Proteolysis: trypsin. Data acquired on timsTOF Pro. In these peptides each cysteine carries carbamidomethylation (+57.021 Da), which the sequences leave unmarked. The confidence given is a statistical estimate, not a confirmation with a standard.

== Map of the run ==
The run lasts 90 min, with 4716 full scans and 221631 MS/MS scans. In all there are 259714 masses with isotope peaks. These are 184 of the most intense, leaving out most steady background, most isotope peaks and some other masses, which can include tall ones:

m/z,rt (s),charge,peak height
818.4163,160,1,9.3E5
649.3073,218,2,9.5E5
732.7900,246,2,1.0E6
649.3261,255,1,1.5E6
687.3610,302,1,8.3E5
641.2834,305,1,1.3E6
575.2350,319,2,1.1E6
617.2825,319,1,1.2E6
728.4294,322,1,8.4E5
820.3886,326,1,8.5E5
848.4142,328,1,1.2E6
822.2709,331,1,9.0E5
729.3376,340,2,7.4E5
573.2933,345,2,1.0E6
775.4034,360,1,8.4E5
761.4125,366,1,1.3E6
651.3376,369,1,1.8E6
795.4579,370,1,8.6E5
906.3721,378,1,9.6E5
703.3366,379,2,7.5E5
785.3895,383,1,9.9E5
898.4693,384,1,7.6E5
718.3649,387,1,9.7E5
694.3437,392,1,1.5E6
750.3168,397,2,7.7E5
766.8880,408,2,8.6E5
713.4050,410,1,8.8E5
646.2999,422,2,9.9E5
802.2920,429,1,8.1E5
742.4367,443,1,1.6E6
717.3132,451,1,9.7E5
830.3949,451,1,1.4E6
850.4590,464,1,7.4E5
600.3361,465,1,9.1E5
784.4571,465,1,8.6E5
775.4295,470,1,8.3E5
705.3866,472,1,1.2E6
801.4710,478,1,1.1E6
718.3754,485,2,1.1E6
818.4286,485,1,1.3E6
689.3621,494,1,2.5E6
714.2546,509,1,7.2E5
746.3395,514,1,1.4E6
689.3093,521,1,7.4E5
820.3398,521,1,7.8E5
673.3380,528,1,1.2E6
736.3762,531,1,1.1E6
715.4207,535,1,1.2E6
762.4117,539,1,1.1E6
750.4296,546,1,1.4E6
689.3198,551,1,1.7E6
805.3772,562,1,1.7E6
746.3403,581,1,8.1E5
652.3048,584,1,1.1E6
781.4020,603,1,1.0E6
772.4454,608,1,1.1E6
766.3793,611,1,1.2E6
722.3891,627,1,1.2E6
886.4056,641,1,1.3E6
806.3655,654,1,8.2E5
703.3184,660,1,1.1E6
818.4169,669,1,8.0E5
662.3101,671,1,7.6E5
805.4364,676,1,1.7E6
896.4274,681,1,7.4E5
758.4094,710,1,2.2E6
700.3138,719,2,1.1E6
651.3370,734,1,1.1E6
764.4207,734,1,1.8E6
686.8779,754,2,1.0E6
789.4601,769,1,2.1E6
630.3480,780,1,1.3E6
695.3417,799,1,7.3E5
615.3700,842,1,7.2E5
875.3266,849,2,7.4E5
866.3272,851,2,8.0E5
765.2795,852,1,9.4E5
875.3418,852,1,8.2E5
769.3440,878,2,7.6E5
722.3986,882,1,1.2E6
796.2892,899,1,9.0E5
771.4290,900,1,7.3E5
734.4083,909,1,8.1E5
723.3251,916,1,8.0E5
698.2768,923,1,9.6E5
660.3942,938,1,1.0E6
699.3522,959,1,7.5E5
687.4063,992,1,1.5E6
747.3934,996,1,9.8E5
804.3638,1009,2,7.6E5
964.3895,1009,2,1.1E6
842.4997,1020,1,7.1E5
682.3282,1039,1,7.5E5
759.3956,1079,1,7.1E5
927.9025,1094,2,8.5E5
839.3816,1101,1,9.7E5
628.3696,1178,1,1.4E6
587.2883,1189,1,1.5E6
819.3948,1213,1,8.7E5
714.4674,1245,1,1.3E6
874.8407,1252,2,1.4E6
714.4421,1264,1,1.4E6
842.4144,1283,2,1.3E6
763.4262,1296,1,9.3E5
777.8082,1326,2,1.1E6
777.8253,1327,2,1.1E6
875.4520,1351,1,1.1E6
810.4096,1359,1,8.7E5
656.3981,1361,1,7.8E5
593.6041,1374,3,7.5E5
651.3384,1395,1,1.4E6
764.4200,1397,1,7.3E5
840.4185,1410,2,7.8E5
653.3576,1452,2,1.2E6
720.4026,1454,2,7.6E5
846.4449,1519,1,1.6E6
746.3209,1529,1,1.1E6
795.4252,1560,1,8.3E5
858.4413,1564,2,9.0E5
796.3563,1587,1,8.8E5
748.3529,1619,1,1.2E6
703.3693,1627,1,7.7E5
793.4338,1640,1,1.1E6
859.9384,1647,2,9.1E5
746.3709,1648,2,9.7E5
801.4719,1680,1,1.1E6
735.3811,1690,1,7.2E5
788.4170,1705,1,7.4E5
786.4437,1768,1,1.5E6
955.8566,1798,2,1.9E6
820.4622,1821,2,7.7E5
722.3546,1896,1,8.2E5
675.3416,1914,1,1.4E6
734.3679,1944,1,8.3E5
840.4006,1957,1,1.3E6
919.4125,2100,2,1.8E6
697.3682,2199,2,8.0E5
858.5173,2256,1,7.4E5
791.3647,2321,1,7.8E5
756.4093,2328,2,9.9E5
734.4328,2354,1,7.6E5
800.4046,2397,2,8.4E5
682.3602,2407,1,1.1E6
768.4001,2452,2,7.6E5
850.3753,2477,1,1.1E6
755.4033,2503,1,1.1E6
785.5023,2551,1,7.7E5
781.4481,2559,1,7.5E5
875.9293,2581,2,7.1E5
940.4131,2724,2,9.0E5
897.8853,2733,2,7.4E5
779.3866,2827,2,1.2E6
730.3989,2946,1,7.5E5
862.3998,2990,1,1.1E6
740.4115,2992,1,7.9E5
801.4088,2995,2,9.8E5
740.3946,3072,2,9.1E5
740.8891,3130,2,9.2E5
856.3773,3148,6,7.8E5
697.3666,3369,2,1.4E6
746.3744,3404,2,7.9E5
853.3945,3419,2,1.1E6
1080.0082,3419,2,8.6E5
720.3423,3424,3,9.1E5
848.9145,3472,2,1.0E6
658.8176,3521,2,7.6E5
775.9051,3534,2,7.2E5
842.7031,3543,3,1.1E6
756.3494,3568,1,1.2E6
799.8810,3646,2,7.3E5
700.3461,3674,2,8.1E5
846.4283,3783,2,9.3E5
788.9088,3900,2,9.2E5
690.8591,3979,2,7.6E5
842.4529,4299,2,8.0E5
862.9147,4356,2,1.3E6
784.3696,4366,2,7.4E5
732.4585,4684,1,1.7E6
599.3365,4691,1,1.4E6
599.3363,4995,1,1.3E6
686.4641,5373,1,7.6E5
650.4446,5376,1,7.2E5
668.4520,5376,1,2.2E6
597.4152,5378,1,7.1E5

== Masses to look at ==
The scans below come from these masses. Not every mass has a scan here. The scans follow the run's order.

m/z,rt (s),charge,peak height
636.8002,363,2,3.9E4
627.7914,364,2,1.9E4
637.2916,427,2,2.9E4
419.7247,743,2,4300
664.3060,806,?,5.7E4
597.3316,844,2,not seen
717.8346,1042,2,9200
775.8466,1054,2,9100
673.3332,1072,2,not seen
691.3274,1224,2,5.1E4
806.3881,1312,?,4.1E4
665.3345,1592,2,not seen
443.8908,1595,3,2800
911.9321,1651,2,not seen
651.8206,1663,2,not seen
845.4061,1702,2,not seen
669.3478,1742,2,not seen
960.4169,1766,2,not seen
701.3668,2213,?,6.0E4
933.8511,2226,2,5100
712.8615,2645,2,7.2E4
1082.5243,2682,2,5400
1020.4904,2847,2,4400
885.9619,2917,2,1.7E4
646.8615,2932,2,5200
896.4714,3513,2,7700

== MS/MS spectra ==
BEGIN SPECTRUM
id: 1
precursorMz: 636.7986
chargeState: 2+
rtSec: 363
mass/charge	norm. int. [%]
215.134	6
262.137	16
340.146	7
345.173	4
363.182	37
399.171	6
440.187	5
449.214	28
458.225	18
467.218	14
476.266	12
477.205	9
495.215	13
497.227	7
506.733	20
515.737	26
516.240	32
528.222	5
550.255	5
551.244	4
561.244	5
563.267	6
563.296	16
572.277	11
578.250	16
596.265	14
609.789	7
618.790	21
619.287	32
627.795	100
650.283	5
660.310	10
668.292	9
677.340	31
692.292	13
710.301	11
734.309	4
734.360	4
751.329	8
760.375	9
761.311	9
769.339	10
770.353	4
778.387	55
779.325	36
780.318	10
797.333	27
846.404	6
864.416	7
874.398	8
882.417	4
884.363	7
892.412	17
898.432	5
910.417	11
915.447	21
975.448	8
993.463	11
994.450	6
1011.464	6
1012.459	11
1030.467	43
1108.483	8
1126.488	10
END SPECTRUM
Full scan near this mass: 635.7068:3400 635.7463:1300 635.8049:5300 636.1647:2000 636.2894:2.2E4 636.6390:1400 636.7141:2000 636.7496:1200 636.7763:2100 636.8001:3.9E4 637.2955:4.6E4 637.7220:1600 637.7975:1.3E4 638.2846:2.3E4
Fragment ions:
262.137: y2 +DK
363.182: y3 +T
476.266: y4 +L
563.296: y5 +S
677.340: y6 +N
778.387: y7 +T
915.447: y8 +H
458.225: y8 2+
1030.467: y9 +D
515.737: y9 2+
572.277: y10 2+ +I
495.215: b4
596.265: b5 +T
710.301: b6 +N
797.333: b7 +S
399.171: b7 2+
910.417: b8 +L
1011.464: b9 +T
1126.488: b10 +D
345.173: y3-H2O
660.310: y6-NH3
760.375: y7-H2O
449.214: y8-H2O 2+
1012.459: y9-H2O
506.733: y9-H2O 2+
563.267: y10-H2O 2+
340.146: b3-H2O
477.205: b4-H2O
578.250: b5-H2O
692.292: b6-H2O
779.325: b7-H2O
892.412: b8-H2O
993.463: b9-H2O
497.227: b9-H2O 2+
1108.483: b10-H2O
215.134: a2
467.218: a4
769.339: a7
882.417: a8
627.795: precursor-H2O 2+
440.187: internal HTNS
516.240: y9 2+ iso1
Top hit: EIDHTNSLTDK [99%]

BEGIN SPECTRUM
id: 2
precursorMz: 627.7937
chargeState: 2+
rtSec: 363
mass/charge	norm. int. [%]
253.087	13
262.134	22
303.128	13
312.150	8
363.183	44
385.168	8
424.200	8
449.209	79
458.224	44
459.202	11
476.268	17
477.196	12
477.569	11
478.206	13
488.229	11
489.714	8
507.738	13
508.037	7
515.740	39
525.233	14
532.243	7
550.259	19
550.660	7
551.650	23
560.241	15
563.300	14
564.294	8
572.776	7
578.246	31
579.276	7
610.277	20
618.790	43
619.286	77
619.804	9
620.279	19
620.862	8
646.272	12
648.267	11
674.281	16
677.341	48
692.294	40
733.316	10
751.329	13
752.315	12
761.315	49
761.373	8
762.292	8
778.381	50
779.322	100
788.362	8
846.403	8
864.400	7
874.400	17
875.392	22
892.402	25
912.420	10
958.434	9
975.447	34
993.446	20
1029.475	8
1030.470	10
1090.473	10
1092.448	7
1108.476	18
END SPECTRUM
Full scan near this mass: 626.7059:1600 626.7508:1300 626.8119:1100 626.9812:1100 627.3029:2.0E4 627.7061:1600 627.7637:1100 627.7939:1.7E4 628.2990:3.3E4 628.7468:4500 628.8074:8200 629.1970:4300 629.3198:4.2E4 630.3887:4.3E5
Against scan 1, the neutral mass is about 18.01 Da lighter. Shared peaks include that scan's y3, y4, y5, y6, y7, y8 2+, y9 and y9 2+. Shifted by that mass: scan 1's b4 to 477.196, b5 to 578.246, b6 to 692.294, b7 to 779.322, b8 to 892.402.
Fragment ions:
262.134: y2 +DK
363.183: y3 +T
476.268: y4 +L
563.300: y5 +S
677.341: y6 +N
778.381: y7 +T
458.224: y8 2+ +H
1030.470: y9 +D
515.740: y9 2+
477.196: b4
578.246: b5 +T
692.294: b6 +N
779.322: b7 +S
892.402: b8 +L
993.446: b9 +T
1108.476: b10 +D
761.373: y7-NH3
459.202: b4-H2O
560.241: b5-H2O
674.281: b6-H2O
761.315: b7-H2O
762.292: b7-NH3
874.400: b8-H2O
875.392: b8-NH3
975.447: b9-H2O
488.229: b9-H2O 2+
1090.473: b10-H2O
312.150: a3
449.209: a4
550.259: a5
751.329: a7
618.790: precursor-H2O 2+
619.286: precursor-NH3 2+
303.128: internal TNS
Top hit: [Glu->pyro-Glu]-EIDHTNSLTDK [65%] / something else [35%]

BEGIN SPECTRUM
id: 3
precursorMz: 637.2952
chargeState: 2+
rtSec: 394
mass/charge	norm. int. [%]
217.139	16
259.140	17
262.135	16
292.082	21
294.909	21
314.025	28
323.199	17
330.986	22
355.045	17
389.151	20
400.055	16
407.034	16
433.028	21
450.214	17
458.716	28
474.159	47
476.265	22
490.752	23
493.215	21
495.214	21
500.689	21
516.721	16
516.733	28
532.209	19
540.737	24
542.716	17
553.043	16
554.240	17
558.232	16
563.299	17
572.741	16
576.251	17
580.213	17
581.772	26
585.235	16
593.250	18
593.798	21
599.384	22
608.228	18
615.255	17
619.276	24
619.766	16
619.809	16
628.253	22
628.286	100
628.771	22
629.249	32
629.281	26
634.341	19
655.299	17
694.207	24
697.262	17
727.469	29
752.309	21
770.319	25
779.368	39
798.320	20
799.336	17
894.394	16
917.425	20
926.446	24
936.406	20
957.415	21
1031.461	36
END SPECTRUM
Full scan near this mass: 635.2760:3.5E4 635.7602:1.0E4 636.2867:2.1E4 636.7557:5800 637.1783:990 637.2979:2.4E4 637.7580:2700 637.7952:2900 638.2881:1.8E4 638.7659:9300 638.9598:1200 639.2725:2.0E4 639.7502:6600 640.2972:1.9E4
Compared with scan 1, the neutral mass is about 0.99 Da heavier. Recurring here: scan 1's b4, y2, y4 and y5. Shifted by that mass, divided by the ion's charge: that scan's b7 to 798.320, y7 to 779.368, y8 2+ to 458.716, y9 to 1031.461.
Fragment ions:
262.135: y2 +DK
476.265: y4 +LT
563.299: y5 +S
779.368: y7 +TN[Deamidated]
458.716: y8 2+ +H
1031.461: y9 +D
495.214: b4
798.320: b7 +TN[Deamidated]S
770.319: a7
628.286: precursor-H2O 2+
628.771: precursor-NH3 2+
Top hit: EIDHTN[Deamidated]SLTDK [95%]

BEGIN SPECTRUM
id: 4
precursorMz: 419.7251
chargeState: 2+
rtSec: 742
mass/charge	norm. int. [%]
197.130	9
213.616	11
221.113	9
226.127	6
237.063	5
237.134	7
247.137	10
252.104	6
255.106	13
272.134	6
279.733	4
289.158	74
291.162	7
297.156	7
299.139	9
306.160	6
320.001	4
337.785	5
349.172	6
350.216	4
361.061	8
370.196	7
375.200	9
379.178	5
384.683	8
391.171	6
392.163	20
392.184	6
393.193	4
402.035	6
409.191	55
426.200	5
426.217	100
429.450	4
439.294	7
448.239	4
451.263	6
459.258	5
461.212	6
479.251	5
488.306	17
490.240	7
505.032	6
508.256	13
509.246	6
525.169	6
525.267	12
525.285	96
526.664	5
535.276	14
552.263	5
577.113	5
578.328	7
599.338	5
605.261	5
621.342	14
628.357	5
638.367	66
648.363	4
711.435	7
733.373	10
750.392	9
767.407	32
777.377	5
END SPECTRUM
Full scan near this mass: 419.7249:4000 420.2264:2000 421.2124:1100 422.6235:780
Fragment ions:
289.158: y2 +NR
426.217: y3 +H
525.285: y4 +V
638.367: y5 +L
767.407: y6 +E
272.134: y2-NH3
409.191: y3-NH3
508.256: y4-NH3
621.342: y5-NH3
375.200: y6-H2O 2+
237.134: internal VH
350.216: internal LVH
Top hit: AELVHNR [99%]

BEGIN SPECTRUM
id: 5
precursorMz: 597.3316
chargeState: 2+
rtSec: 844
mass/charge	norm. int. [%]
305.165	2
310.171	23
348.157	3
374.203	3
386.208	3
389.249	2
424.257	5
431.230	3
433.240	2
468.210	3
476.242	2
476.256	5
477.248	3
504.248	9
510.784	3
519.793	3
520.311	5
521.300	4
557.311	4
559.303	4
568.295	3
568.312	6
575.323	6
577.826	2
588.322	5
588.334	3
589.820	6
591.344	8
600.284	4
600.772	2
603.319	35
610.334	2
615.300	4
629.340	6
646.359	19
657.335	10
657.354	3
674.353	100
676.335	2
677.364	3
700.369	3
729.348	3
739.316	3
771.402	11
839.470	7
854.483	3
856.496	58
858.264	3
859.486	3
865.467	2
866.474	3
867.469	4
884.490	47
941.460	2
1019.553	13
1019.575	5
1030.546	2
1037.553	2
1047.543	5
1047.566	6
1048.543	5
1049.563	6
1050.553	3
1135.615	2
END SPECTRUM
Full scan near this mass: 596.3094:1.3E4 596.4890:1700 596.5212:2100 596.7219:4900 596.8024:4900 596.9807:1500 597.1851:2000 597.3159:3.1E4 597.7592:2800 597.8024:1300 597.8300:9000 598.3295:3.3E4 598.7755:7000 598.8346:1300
Fragment ions:
310.171: y2 +YK
520.311: y4 +PL
591.344: y5 +A
1037.553: y9
504.248: b4
603.319: b5 +V
674.353: b6 +A
771.402: b7 +P
386.208: b7 2+
884.490: b8 +L
1047.566: b9 +Y
1019.553: y9-H2O
657.335: b6-NH3
866.474: b8-H2O
867.469: b8-NH3
1030.546: b9-NH3
476.256: a4
575.323: a5
646.359: a6
856.496: a8
588.334: precursor-H2O 2+
374.203: internal PLY
Top hit: RPSYVAPLYK [99%]

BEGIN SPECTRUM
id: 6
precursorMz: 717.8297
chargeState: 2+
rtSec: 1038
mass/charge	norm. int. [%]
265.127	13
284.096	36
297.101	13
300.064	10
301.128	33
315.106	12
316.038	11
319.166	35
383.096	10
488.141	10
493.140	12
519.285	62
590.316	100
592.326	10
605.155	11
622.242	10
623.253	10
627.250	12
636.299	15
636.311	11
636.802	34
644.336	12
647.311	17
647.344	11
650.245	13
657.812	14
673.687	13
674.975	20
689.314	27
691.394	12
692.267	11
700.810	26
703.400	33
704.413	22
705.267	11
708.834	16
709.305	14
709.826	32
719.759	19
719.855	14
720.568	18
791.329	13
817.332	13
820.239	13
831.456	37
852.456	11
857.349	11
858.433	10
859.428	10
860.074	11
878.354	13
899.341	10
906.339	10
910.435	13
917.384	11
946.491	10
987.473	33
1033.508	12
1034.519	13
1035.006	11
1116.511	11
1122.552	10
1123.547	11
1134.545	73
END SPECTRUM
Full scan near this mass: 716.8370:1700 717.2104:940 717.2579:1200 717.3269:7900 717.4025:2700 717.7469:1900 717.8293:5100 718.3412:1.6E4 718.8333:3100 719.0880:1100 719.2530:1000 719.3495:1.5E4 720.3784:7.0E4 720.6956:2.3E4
Fragment ions:
319.166: y3 +GSR
519.285: y5 +SL
590.316: y6 +A
703.400: y7 +I
831.456: y8 +Q
946.491: y9 +D
1033.508: y10 +S
689.314: y13 2+ +PCS
315.106: b3 +GPC
297.101: b3-H2O
899.341: b9-NH3
708.834: precursor-H2O 2+
709.305: precursor-NH3 2+
1034.519: y10 iso1
Top hit: GPCSSDQIASLGSR [99%]

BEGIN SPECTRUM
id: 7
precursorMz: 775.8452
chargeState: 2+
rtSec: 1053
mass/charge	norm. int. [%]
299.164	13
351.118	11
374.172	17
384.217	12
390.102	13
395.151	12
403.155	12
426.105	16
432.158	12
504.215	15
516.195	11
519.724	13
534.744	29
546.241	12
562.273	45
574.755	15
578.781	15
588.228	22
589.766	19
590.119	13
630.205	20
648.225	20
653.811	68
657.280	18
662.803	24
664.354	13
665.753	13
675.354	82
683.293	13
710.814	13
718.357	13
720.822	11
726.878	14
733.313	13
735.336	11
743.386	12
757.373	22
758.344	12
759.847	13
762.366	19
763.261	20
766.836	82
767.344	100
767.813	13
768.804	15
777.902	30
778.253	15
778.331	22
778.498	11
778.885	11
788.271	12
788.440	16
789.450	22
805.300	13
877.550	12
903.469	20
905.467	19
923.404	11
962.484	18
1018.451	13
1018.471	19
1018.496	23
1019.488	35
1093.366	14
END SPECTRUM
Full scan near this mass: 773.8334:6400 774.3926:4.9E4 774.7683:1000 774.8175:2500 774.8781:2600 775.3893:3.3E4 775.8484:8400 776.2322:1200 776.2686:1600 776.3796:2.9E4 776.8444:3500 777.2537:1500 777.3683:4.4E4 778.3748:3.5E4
Fragment ions:
562.273: y4
675.354: y5 +L
788.440: y6 +I
903.469: y7 +D
1018.496: y8 +D
653.811: y10 2+ +CK
648.225: b5
763.261: b6 +D
432.158: y3-NH3
766.836: precursor-H2O 2+
767.344: precursor-H2O 2+ iso1
Top hit: EDCKDDILINCR [99%]

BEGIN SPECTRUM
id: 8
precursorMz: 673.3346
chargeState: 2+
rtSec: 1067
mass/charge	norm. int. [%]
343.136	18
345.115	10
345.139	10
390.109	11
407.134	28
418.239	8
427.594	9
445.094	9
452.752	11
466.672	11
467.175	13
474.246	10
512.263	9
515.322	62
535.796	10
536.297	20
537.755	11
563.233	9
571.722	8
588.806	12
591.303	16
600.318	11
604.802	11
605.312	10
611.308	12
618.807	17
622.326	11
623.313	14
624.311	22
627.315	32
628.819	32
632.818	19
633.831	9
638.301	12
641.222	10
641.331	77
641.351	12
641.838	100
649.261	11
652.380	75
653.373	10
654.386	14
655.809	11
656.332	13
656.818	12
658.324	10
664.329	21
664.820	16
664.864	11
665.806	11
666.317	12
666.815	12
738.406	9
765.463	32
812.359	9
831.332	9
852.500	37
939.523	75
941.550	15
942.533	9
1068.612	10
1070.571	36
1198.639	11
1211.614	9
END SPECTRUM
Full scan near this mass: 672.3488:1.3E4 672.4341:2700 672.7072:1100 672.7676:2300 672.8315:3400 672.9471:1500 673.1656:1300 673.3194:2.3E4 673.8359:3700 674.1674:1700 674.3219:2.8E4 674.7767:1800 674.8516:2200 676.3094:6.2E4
Fragment ions:
515.322: y4
652.380: y5 +H
765.463: y6 +L
852.500: y7 +S
939.523: y8 +S
1070.571: y9 +M
535.796: y9 2+
1198.639: y10 +Q
407.134: b3 +M[Oxidation]QM
831.332: b7
418.239: y7-NH3 2+
591.303: y10-NH3 2+
343.136: b3-CH4SO
390.109: b3-NH3
641.331: precursor-CH4SO 2+
664.329: precursor-H2O 2+
664.820: precursor-NH3 2+
641.838: precursor-CH4SO 2+ iso1
Top hit: M[Oxidation]QMSSLHNIIR [98%]

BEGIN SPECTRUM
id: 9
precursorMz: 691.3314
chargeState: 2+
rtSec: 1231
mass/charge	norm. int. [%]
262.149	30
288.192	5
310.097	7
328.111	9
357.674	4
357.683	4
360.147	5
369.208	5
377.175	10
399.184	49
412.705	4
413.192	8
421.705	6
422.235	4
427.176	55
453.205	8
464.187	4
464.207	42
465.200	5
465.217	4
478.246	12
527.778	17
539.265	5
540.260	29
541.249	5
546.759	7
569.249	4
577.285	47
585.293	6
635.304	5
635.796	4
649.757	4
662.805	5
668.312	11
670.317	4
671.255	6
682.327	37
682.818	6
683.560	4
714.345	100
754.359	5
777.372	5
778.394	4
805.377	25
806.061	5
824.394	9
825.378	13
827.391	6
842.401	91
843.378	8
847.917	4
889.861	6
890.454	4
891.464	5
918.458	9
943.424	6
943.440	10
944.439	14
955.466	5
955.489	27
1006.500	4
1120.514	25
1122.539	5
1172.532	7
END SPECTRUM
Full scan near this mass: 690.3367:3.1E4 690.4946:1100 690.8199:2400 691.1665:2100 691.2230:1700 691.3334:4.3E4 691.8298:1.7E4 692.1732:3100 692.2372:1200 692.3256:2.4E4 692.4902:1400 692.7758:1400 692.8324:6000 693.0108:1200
Fragment ions:
262.149: y2 +SR
377.175: y3 +D
464.207: y4 +S
577.285: y5 +L
714.345: y6 +H
357.674: y6 2+
842.401: y7 +Q
421.705: y7 2+
955.489: y8 +L
478.246: y8 2+
527.778: y9 2+ +V
585.293: y10 2+ +D
328.111: b3 +[Glu->pyro-Glu]-ETD
427.176: b4 +V
540.260: b5 +L
668.312: b6 +Q
805.377: b7 +H
918.458: b8 +L
1120.514: b10 +SD
360.147: y3-NH3
824.394: y7-H2O
825.378: y7-NH3
412.705: y7-H2O 2+
413.192: y7-NH3 2+
310.097: b3-H2O
399.184: a4
682.327: precursor-H2O 2+
682.818: precursor-NH3 2+
453.205: internal HLSD
Top hit: [Glu->pyro-Glu]-ETDVLQHLSDSR [70%] / something else [30%]

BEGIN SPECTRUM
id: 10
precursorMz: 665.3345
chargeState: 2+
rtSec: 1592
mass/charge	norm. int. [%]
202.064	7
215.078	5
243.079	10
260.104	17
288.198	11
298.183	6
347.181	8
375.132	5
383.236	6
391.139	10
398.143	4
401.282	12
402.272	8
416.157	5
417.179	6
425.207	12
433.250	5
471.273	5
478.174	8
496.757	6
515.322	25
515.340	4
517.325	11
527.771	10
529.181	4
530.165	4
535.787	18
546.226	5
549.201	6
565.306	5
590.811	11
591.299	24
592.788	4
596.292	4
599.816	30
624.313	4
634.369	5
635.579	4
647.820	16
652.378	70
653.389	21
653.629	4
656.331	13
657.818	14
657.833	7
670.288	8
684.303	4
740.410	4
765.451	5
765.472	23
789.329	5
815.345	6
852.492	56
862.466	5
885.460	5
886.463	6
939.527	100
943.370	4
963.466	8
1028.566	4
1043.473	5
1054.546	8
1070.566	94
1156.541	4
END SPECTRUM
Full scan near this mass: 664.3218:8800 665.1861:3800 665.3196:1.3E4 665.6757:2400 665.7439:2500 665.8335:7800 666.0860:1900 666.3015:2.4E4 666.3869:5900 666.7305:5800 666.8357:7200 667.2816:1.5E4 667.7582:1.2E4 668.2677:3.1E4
Compared with scan 8, this peptide measures about 16.00 Da lighter. The peaks in common include scan 8's y4, y5, y7, y8, y9 and y9 2+. Moved by the same mass: that scan's b3 to 391.139, b7 to 815.345.
Fragment ions:
288.198: y2 +IR
401.282: y3 +I
515.322: y4 +N
652.378: y5 +H
383.236: y6 2+ +L
852.492: y7 +S
939.527: y8 +S
1070.566: y9 +M
535.787: y9 2+
599.816: y10 2+ +Q
260.104: b2 +MQ
391.139: b3 +M
478.174: b4 +S
815.345: b7 +SLH
590.811: y10-H2O 2+
591.299: y10-NH3 2+
243.079: b2-NH3
656.331: precursor-H2O 2+
425.207: internal SSLH
Top hit: MQMSSLHNIIR [99%]

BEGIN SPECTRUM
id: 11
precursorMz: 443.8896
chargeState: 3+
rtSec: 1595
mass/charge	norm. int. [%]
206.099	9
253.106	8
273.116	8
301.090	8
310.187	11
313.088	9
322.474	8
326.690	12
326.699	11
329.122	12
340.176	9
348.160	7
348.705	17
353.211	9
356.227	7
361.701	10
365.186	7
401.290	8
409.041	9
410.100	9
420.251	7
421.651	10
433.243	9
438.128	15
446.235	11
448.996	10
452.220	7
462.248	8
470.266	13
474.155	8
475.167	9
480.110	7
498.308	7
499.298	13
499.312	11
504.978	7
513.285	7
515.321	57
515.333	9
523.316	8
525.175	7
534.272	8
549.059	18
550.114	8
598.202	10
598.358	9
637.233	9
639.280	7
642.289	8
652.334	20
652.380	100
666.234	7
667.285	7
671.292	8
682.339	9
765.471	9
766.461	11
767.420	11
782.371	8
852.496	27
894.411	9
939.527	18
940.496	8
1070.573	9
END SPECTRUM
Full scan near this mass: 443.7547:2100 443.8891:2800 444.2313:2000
Same neutral mass as scan 10, in a different charge state and at about the same time. The peaks in common include scan 10's y3, y4, y5, y7, y8 and y9.
Fragment ions:
401.290: y3 +IIR
515.333: y4 +N
652.380: y5 +H
326.699: y5 2+
765.471: y6 +L
852.496: y7 +S
939.527: y8 +S
470.266: y8 2+
1070.573: y9 +M
498.308: y4-NH3
Top hit: MQMSSLHNIIR [99%]

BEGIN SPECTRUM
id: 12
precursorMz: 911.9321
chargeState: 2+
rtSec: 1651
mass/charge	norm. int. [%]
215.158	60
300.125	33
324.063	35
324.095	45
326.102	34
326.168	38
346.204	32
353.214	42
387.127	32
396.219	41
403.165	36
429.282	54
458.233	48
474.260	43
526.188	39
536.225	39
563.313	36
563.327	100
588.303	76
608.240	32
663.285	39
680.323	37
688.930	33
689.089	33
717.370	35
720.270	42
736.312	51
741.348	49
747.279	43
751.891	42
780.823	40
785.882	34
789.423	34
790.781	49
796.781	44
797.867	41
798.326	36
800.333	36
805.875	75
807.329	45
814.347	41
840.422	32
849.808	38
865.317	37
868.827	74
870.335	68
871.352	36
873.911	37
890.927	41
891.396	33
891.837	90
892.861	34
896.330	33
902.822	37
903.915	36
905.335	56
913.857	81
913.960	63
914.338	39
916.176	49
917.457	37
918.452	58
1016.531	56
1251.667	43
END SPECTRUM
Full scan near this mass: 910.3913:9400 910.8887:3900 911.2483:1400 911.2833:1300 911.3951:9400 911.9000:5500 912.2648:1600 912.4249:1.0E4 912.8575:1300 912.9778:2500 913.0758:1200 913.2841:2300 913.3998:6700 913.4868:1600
Fragment ions:
346.204: y3 +QAK
474.260: y4 +Q
588.303: y5 +N
917.457: y8 +SLE
1016.531: y9 +V
324.095: b2 +YC
608.240: b5 +IGN
736.312: b6 +Q
807.329: b7 +A
Top hit: YCIGNQAVSLENQQAK [90%]

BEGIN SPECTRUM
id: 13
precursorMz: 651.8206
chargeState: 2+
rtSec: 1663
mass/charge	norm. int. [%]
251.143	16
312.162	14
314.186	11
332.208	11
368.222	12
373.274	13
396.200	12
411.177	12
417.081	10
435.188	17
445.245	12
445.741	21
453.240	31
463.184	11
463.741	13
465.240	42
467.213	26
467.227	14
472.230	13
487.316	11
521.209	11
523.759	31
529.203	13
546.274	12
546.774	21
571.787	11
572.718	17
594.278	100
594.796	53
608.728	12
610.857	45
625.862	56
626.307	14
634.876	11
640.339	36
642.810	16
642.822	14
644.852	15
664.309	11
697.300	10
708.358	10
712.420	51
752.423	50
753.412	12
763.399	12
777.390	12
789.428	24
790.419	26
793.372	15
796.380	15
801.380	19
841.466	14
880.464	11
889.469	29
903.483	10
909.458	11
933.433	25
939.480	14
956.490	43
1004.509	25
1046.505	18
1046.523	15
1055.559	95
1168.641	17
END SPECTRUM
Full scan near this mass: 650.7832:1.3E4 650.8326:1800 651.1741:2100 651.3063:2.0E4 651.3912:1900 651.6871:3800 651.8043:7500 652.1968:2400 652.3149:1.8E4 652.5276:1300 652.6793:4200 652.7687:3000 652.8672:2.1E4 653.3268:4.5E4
Fragment ions:
752.423: y6
889.469: y7 +H
445.245: y7 2+
1004.509: y8 +D
546.274: y9 2+ +S
594.796: y10 2+ +P
664.309: b6
777.390: b7 +I
642.822: precursor-H2O 2+
Top hit: NPSDHLITSYR [90%]

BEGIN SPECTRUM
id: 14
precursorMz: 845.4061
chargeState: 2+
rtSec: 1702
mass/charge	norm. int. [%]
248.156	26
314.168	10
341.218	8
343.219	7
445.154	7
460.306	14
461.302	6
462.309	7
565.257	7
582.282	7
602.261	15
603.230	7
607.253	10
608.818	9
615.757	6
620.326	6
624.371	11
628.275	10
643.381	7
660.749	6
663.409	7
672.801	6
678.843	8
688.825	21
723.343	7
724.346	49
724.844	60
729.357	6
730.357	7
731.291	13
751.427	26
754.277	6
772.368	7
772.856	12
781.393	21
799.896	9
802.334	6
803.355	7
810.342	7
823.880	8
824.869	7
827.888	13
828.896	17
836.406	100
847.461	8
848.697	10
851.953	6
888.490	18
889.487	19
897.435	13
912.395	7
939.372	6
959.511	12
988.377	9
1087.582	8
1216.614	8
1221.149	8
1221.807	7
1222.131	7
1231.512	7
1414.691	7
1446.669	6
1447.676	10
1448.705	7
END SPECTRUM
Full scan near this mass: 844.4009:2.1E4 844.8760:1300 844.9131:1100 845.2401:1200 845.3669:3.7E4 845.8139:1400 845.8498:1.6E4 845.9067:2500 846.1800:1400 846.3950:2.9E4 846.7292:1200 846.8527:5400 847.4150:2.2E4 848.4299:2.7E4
Fragment ions:
248.156: y2 +TK
460.306: y4 +LV
751.427: y6 +QY
888.490: y7 +H
959.511: y8 +A
1087.582: y9 +Q
1216.614: y10 +E
608.818: y10 2+
688.825: y11 2+ +C
1447.676: y12 +A
724.346: y12 2+
314.168: b3 +ELA
603.230: b5 +CE
731.291: b6 +Q
802.334: b7 +A
939.372: b8 +H
615.757: b10 2+ +QY
772.368: b13 2+ +LVT
607.253: b10-NH3 2+
836.406: precursor-H2O 2+
724.844: y12 2+ iso1
889.487: y7 iso1
Top hit: ELACEQAHQYLVTK [99%]

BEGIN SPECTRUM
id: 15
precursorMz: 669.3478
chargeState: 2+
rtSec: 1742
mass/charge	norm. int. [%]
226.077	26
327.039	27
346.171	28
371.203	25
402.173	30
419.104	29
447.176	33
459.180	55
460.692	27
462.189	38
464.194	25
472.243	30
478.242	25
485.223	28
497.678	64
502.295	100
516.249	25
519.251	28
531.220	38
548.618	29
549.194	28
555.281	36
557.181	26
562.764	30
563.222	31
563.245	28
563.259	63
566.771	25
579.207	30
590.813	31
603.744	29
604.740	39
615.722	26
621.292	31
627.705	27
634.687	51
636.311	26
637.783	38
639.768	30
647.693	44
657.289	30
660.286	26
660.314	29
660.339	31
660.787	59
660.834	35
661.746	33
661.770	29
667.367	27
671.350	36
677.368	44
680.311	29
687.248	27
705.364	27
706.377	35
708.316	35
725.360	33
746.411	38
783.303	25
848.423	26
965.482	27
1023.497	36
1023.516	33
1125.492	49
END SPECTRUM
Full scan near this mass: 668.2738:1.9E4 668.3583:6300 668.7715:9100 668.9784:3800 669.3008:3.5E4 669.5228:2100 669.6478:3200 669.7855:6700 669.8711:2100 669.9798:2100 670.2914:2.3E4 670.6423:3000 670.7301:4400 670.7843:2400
Fragment ions:
502.295: y4
746.411: y6 +LM
1023.516: y8 +YN
478.242: b3 +KWY
705.364: b5 +NL
677.368: a5
660.339: precursor-H2O 2+
660.834: precursor-NH3 2+
Top hit: KWYNLMIQNK [55%] / something else [45%]

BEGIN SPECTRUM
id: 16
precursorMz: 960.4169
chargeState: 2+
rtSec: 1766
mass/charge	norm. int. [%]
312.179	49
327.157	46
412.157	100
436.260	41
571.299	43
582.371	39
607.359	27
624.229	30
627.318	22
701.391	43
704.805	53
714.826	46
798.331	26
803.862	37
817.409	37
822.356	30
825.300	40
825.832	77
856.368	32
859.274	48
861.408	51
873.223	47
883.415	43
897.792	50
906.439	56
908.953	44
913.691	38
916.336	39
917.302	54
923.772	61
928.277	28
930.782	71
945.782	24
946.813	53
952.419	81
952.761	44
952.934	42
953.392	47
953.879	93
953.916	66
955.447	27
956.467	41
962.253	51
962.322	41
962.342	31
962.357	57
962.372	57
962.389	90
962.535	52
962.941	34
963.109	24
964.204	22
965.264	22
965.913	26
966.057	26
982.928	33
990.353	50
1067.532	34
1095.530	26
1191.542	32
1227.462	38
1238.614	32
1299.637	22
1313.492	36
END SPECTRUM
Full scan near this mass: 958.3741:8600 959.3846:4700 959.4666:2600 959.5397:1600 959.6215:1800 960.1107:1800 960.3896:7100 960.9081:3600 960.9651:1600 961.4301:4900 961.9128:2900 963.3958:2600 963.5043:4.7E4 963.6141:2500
Fragment ions:
607.359: y5
1095.530: y10
412.157: b3 +[Gln->pyro-Glu]-QYH
624.229: b5 +PD
825.300: b8 +GGS
1313.492: b13
Top hit: [Gln->pyro-Glu]-QYHPDGGSNTADSATFIR [60%] / something else [40%]

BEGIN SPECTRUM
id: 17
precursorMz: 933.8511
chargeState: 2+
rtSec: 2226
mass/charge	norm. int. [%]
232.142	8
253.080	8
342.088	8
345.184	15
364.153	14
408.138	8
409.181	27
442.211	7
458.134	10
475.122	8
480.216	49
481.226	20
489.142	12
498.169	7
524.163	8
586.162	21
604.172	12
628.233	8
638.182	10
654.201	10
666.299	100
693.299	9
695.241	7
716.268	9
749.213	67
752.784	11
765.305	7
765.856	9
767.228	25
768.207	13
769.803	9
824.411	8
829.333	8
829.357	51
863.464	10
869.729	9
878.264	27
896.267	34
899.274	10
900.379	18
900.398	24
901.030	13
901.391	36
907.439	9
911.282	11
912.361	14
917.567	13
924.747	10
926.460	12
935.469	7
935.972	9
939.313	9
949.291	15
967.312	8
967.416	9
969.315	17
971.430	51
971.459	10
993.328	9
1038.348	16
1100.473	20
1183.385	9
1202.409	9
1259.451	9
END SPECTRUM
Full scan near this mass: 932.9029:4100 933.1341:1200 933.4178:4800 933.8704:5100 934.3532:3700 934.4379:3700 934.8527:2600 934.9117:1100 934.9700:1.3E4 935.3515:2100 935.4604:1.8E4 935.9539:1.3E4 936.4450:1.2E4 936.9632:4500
Fragment ions:
409.181: y3 +SM[Oxidation]R
480.216: y4 +A
666.299: y5 +W
829.357: y6 +Y
900.398: y7 +A
971.430: y8 +A
1100.473: y9 +E
489.142: b4
604.172: b5 +D
767.228: b6 +Y
896.267: b7 +E
967.312: b8 +A
1038.348: b9 +A
345.184: y3-CH4SO
907.439: y8-CH4SO
586.162: b5-H2O
749.213: b6-H2O
878.264: b7-H2O
949.291: b8-H2O
1183.385: b10-H2O
939.313: a8
408.138: internal DYE
Top hit: EDEDDYEAAYWASM[Oxidation]R [99%]

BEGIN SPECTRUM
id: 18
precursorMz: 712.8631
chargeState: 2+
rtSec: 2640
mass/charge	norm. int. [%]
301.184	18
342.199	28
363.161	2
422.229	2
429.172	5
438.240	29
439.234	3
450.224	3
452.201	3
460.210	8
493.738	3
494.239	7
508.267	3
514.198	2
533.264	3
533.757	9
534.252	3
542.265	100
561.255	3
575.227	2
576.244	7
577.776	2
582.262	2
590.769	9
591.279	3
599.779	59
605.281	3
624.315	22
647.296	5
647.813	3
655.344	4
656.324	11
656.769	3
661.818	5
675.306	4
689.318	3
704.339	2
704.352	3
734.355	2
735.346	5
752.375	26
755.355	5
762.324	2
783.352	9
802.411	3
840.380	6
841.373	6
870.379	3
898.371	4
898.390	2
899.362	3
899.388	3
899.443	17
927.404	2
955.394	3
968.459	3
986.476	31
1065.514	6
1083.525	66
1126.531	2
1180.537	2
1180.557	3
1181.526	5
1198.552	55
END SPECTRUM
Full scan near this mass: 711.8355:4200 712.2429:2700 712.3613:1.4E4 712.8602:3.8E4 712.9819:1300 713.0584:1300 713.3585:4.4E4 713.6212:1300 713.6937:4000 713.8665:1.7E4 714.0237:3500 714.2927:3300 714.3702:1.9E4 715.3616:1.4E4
Fragment ions:
301.184: y3 +GPK
438.240: y4 +H
624.315: y5 +W
752.375: y6 +Q
899.443: y7 +F
450.224: y7 2+
986.476: y8 +S
493.738: y8 2+
1083.525: y9 +P
542.265: y9 2+
1198.552: y10 +D
599.779: y10 2+
656.324: y11 2+ +I
342.199: b3 +LID
591.279: b10 2+
735.346: y6-NH3
968.459: y8-H2O
1065.514: y9-H2O
533.264: y9-H2O 2+
533.757: y9-NH3 2+
1180.537: y10-H2O
1181.526: y10-NH3
590.769: y10-H2O 2+
647.813: y11-NH3 2+
508.267: b5-H2O
655.344: b6-H2O
704.352: precursor-NH3 2+
363.161: internal SFQ
452.201: internal QWH
460.210: internal PSFQ
783.352: internal PSFQWH
Top hit: LIDPSFQWHGPK [99%]

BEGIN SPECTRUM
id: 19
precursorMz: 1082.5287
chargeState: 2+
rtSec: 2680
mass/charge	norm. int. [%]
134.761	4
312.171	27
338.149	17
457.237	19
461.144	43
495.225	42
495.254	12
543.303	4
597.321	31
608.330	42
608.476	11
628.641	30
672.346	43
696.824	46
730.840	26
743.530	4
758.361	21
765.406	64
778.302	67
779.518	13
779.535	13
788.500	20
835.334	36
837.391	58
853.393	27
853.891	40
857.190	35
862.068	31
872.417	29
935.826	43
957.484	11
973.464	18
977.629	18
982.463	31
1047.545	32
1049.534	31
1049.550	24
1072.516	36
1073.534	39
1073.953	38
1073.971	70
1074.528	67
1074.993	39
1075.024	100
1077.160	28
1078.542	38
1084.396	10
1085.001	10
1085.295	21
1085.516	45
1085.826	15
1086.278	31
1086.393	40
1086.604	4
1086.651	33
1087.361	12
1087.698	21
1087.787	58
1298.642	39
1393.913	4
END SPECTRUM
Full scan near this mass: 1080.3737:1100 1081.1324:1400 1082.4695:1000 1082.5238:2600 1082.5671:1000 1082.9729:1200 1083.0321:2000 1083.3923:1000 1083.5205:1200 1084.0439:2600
Fragment ions:
312.171: y2 +HR
597.321: y4 +VW
765.406: y6 +PA
1047.545: y9 +PGQ
543.303: b5
973.464: b9
1073.534: precursor-H2O 2+
Top hit: PGFLQQSQSSGPGQPAVWHR [75%] / something else [25%]

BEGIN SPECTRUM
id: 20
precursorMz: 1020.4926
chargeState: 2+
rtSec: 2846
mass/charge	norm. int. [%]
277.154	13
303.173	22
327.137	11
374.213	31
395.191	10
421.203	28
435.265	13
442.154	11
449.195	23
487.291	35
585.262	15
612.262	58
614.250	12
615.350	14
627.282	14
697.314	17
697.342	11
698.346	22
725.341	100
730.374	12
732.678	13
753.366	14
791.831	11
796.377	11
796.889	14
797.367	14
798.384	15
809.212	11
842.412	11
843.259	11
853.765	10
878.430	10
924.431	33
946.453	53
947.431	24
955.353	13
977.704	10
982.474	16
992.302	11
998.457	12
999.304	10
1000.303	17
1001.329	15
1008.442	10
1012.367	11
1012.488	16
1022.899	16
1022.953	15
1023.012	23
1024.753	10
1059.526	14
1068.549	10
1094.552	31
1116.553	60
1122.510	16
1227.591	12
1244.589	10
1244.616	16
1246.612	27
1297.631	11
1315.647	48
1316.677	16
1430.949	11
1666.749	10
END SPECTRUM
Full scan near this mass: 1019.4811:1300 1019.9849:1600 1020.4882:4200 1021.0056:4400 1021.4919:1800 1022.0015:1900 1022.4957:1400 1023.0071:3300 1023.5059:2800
Fragment ions:
303.173: y2 +QR
374.213: y3 +A
487.291: y4 +L
615.350: y5 +Q
730.374: y6 +D
946.453: y8 +SE
1059.526: y9 +L
1116.553: y10 +G
1244.616: y11 +Q
1315.647: y12 +A
449.195: b4
612.262: b5 +Y
725.341: b6 +I
796.377: b7 +A
924.431: b8 +Q
1094.552: b10 +GL
1666.749: b15
1227.591: y11-NH3
1297.631: y12-H2O
421.203: a4
697.342: a6
277.154: internal YI
442.154: internal DYY
Top hit: VADYYIAQGLSEDQLAQR [99%]

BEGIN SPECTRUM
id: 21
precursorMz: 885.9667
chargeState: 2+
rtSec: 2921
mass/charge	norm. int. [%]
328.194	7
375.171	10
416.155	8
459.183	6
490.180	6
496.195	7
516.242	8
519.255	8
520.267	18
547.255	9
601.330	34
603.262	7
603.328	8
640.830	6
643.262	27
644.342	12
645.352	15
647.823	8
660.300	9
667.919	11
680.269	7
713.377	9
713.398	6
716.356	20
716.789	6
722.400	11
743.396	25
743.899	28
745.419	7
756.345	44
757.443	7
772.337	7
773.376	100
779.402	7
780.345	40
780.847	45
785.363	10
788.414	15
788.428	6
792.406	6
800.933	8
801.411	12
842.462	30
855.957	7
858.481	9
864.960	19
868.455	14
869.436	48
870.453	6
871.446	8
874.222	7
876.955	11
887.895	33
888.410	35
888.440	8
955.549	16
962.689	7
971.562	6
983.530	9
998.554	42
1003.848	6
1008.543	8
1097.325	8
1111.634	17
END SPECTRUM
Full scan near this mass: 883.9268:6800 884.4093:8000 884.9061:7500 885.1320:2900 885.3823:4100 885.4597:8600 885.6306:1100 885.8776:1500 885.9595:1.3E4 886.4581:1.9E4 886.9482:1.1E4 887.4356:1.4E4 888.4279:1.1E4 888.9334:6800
Fragment ions:
520.267: y6
788.428: y8 +PK[Carbamyl]
998.554: y10 +LP
1111.634: y11 +I
743.396: y14 2+ +PYN
800.933: y15 2+ +D
660.300: b6
773.376: b7 +I
983.530: b9 +LP
792.406: y15-NH3 2+
643.262: b6-NH3
756.345: b7-NH3
868.455: b8-H2O
869.436: b8-NH3
876.955: precursor-H2O 2+
601.330: internal PYNIL
743.899: y14 2+ iso1
Top hit: GLDPYNILPPK[Carbamyl]GASGTK [40%] / something else [60%]

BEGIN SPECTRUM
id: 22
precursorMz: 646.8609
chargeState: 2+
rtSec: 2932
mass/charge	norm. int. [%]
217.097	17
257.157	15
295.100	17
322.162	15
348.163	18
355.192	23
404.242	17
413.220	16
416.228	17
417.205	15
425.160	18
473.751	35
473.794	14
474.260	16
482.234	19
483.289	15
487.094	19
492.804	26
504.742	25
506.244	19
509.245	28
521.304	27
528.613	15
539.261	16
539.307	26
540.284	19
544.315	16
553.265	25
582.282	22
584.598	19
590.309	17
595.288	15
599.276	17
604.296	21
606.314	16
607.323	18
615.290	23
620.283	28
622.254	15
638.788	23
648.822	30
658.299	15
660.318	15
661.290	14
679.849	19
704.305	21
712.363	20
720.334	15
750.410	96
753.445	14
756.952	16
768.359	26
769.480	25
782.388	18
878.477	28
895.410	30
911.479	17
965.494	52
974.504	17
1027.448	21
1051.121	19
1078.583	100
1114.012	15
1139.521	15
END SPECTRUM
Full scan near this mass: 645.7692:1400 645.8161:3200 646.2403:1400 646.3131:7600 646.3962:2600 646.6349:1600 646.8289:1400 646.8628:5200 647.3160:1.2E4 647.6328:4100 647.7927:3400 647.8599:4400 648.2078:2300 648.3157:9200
Fragment ions:
540.284: y4
750.410: y6 +PL
878.477: y7 +Q
965.494: y8 +S
1078.583: y9 +L
753.445: b7
474.260: y8-H2O 2+
Top hit: TILSQPLMYVK [99%]

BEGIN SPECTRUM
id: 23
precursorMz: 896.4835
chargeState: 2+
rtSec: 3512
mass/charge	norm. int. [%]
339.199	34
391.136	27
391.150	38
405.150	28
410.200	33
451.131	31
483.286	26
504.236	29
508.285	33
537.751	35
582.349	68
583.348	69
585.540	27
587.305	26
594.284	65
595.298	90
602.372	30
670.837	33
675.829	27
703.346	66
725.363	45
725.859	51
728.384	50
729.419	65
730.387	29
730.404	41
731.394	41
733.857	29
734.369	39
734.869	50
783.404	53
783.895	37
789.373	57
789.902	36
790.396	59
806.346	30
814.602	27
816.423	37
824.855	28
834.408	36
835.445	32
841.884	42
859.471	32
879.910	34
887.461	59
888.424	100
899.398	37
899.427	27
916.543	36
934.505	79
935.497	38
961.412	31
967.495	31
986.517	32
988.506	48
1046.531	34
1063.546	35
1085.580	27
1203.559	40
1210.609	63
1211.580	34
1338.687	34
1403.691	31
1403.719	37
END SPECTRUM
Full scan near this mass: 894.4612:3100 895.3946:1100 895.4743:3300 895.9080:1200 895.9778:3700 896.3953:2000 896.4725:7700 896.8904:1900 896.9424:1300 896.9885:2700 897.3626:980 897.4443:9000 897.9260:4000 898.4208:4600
Fragment ions:
594.284: y4
835.445: y6 +QL
934.505: y7 +V
1063.546: y8 +E
1210.609: y9 +F
1338.687: y10 +Q
733.857: y11 2+ +Q
783.404: y12 2+ +V
582.349: b5
729.419: b6 +F
1085.580: b9 +EVQ
1046.531: y8-NH3
725.363: y11-NH3 2+
725.859: y11-NH3 2+ iso1
Top hit: ILVQQFEVQLQQYR [99%]

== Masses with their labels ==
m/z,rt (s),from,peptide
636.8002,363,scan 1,EIDHTNSLTDK
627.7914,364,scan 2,[Glu->pyro-Glu]-EIDHTNSLTDK (uncertain)
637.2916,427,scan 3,EIDHTN[Deamidated]SLTDK
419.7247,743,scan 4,AELVHNR
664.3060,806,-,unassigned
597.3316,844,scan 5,RPSYVAPLYK
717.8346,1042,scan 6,GPCSSDQIASLGSR
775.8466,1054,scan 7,EDCKDDILINCR
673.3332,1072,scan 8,M[Oxidation]QMSSLHNIIR
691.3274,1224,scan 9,[Glu->pyro-Glu]-ETDVLQHLSDSR (uncertain)
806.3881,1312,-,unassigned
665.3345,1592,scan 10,MQMSSLHNIIR
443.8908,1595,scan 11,MQMSSLHNIIR
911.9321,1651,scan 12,YCIGNQAVSLENQQAK
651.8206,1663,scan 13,NPSDHLITSYR
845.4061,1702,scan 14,ELACEQAHQYLVTK
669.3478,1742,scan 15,KWYNLMIQNK (uncertain)
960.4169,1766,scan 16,[Gln->pyro-Glu]-QYHPDGGSNTADSATFIR (uncertain)
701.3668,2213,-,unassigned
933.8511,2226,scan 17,EDEDDYEAAYWASM[Oxidation]R
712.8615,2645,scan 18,LIDPSFQWHGPK
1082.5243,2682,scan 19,PGFLQQSQSSGPGQPAVWHR (uncertain)
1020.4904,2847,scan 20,VADYYIAQGLSEDQLAQR
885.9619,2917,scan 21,GLDPYNILPPK[Carbamyl]GASGTK (only a guess)
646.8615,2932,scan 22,TILSQPLMYVK
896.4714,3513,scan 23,ILVQQFEVQLQQYR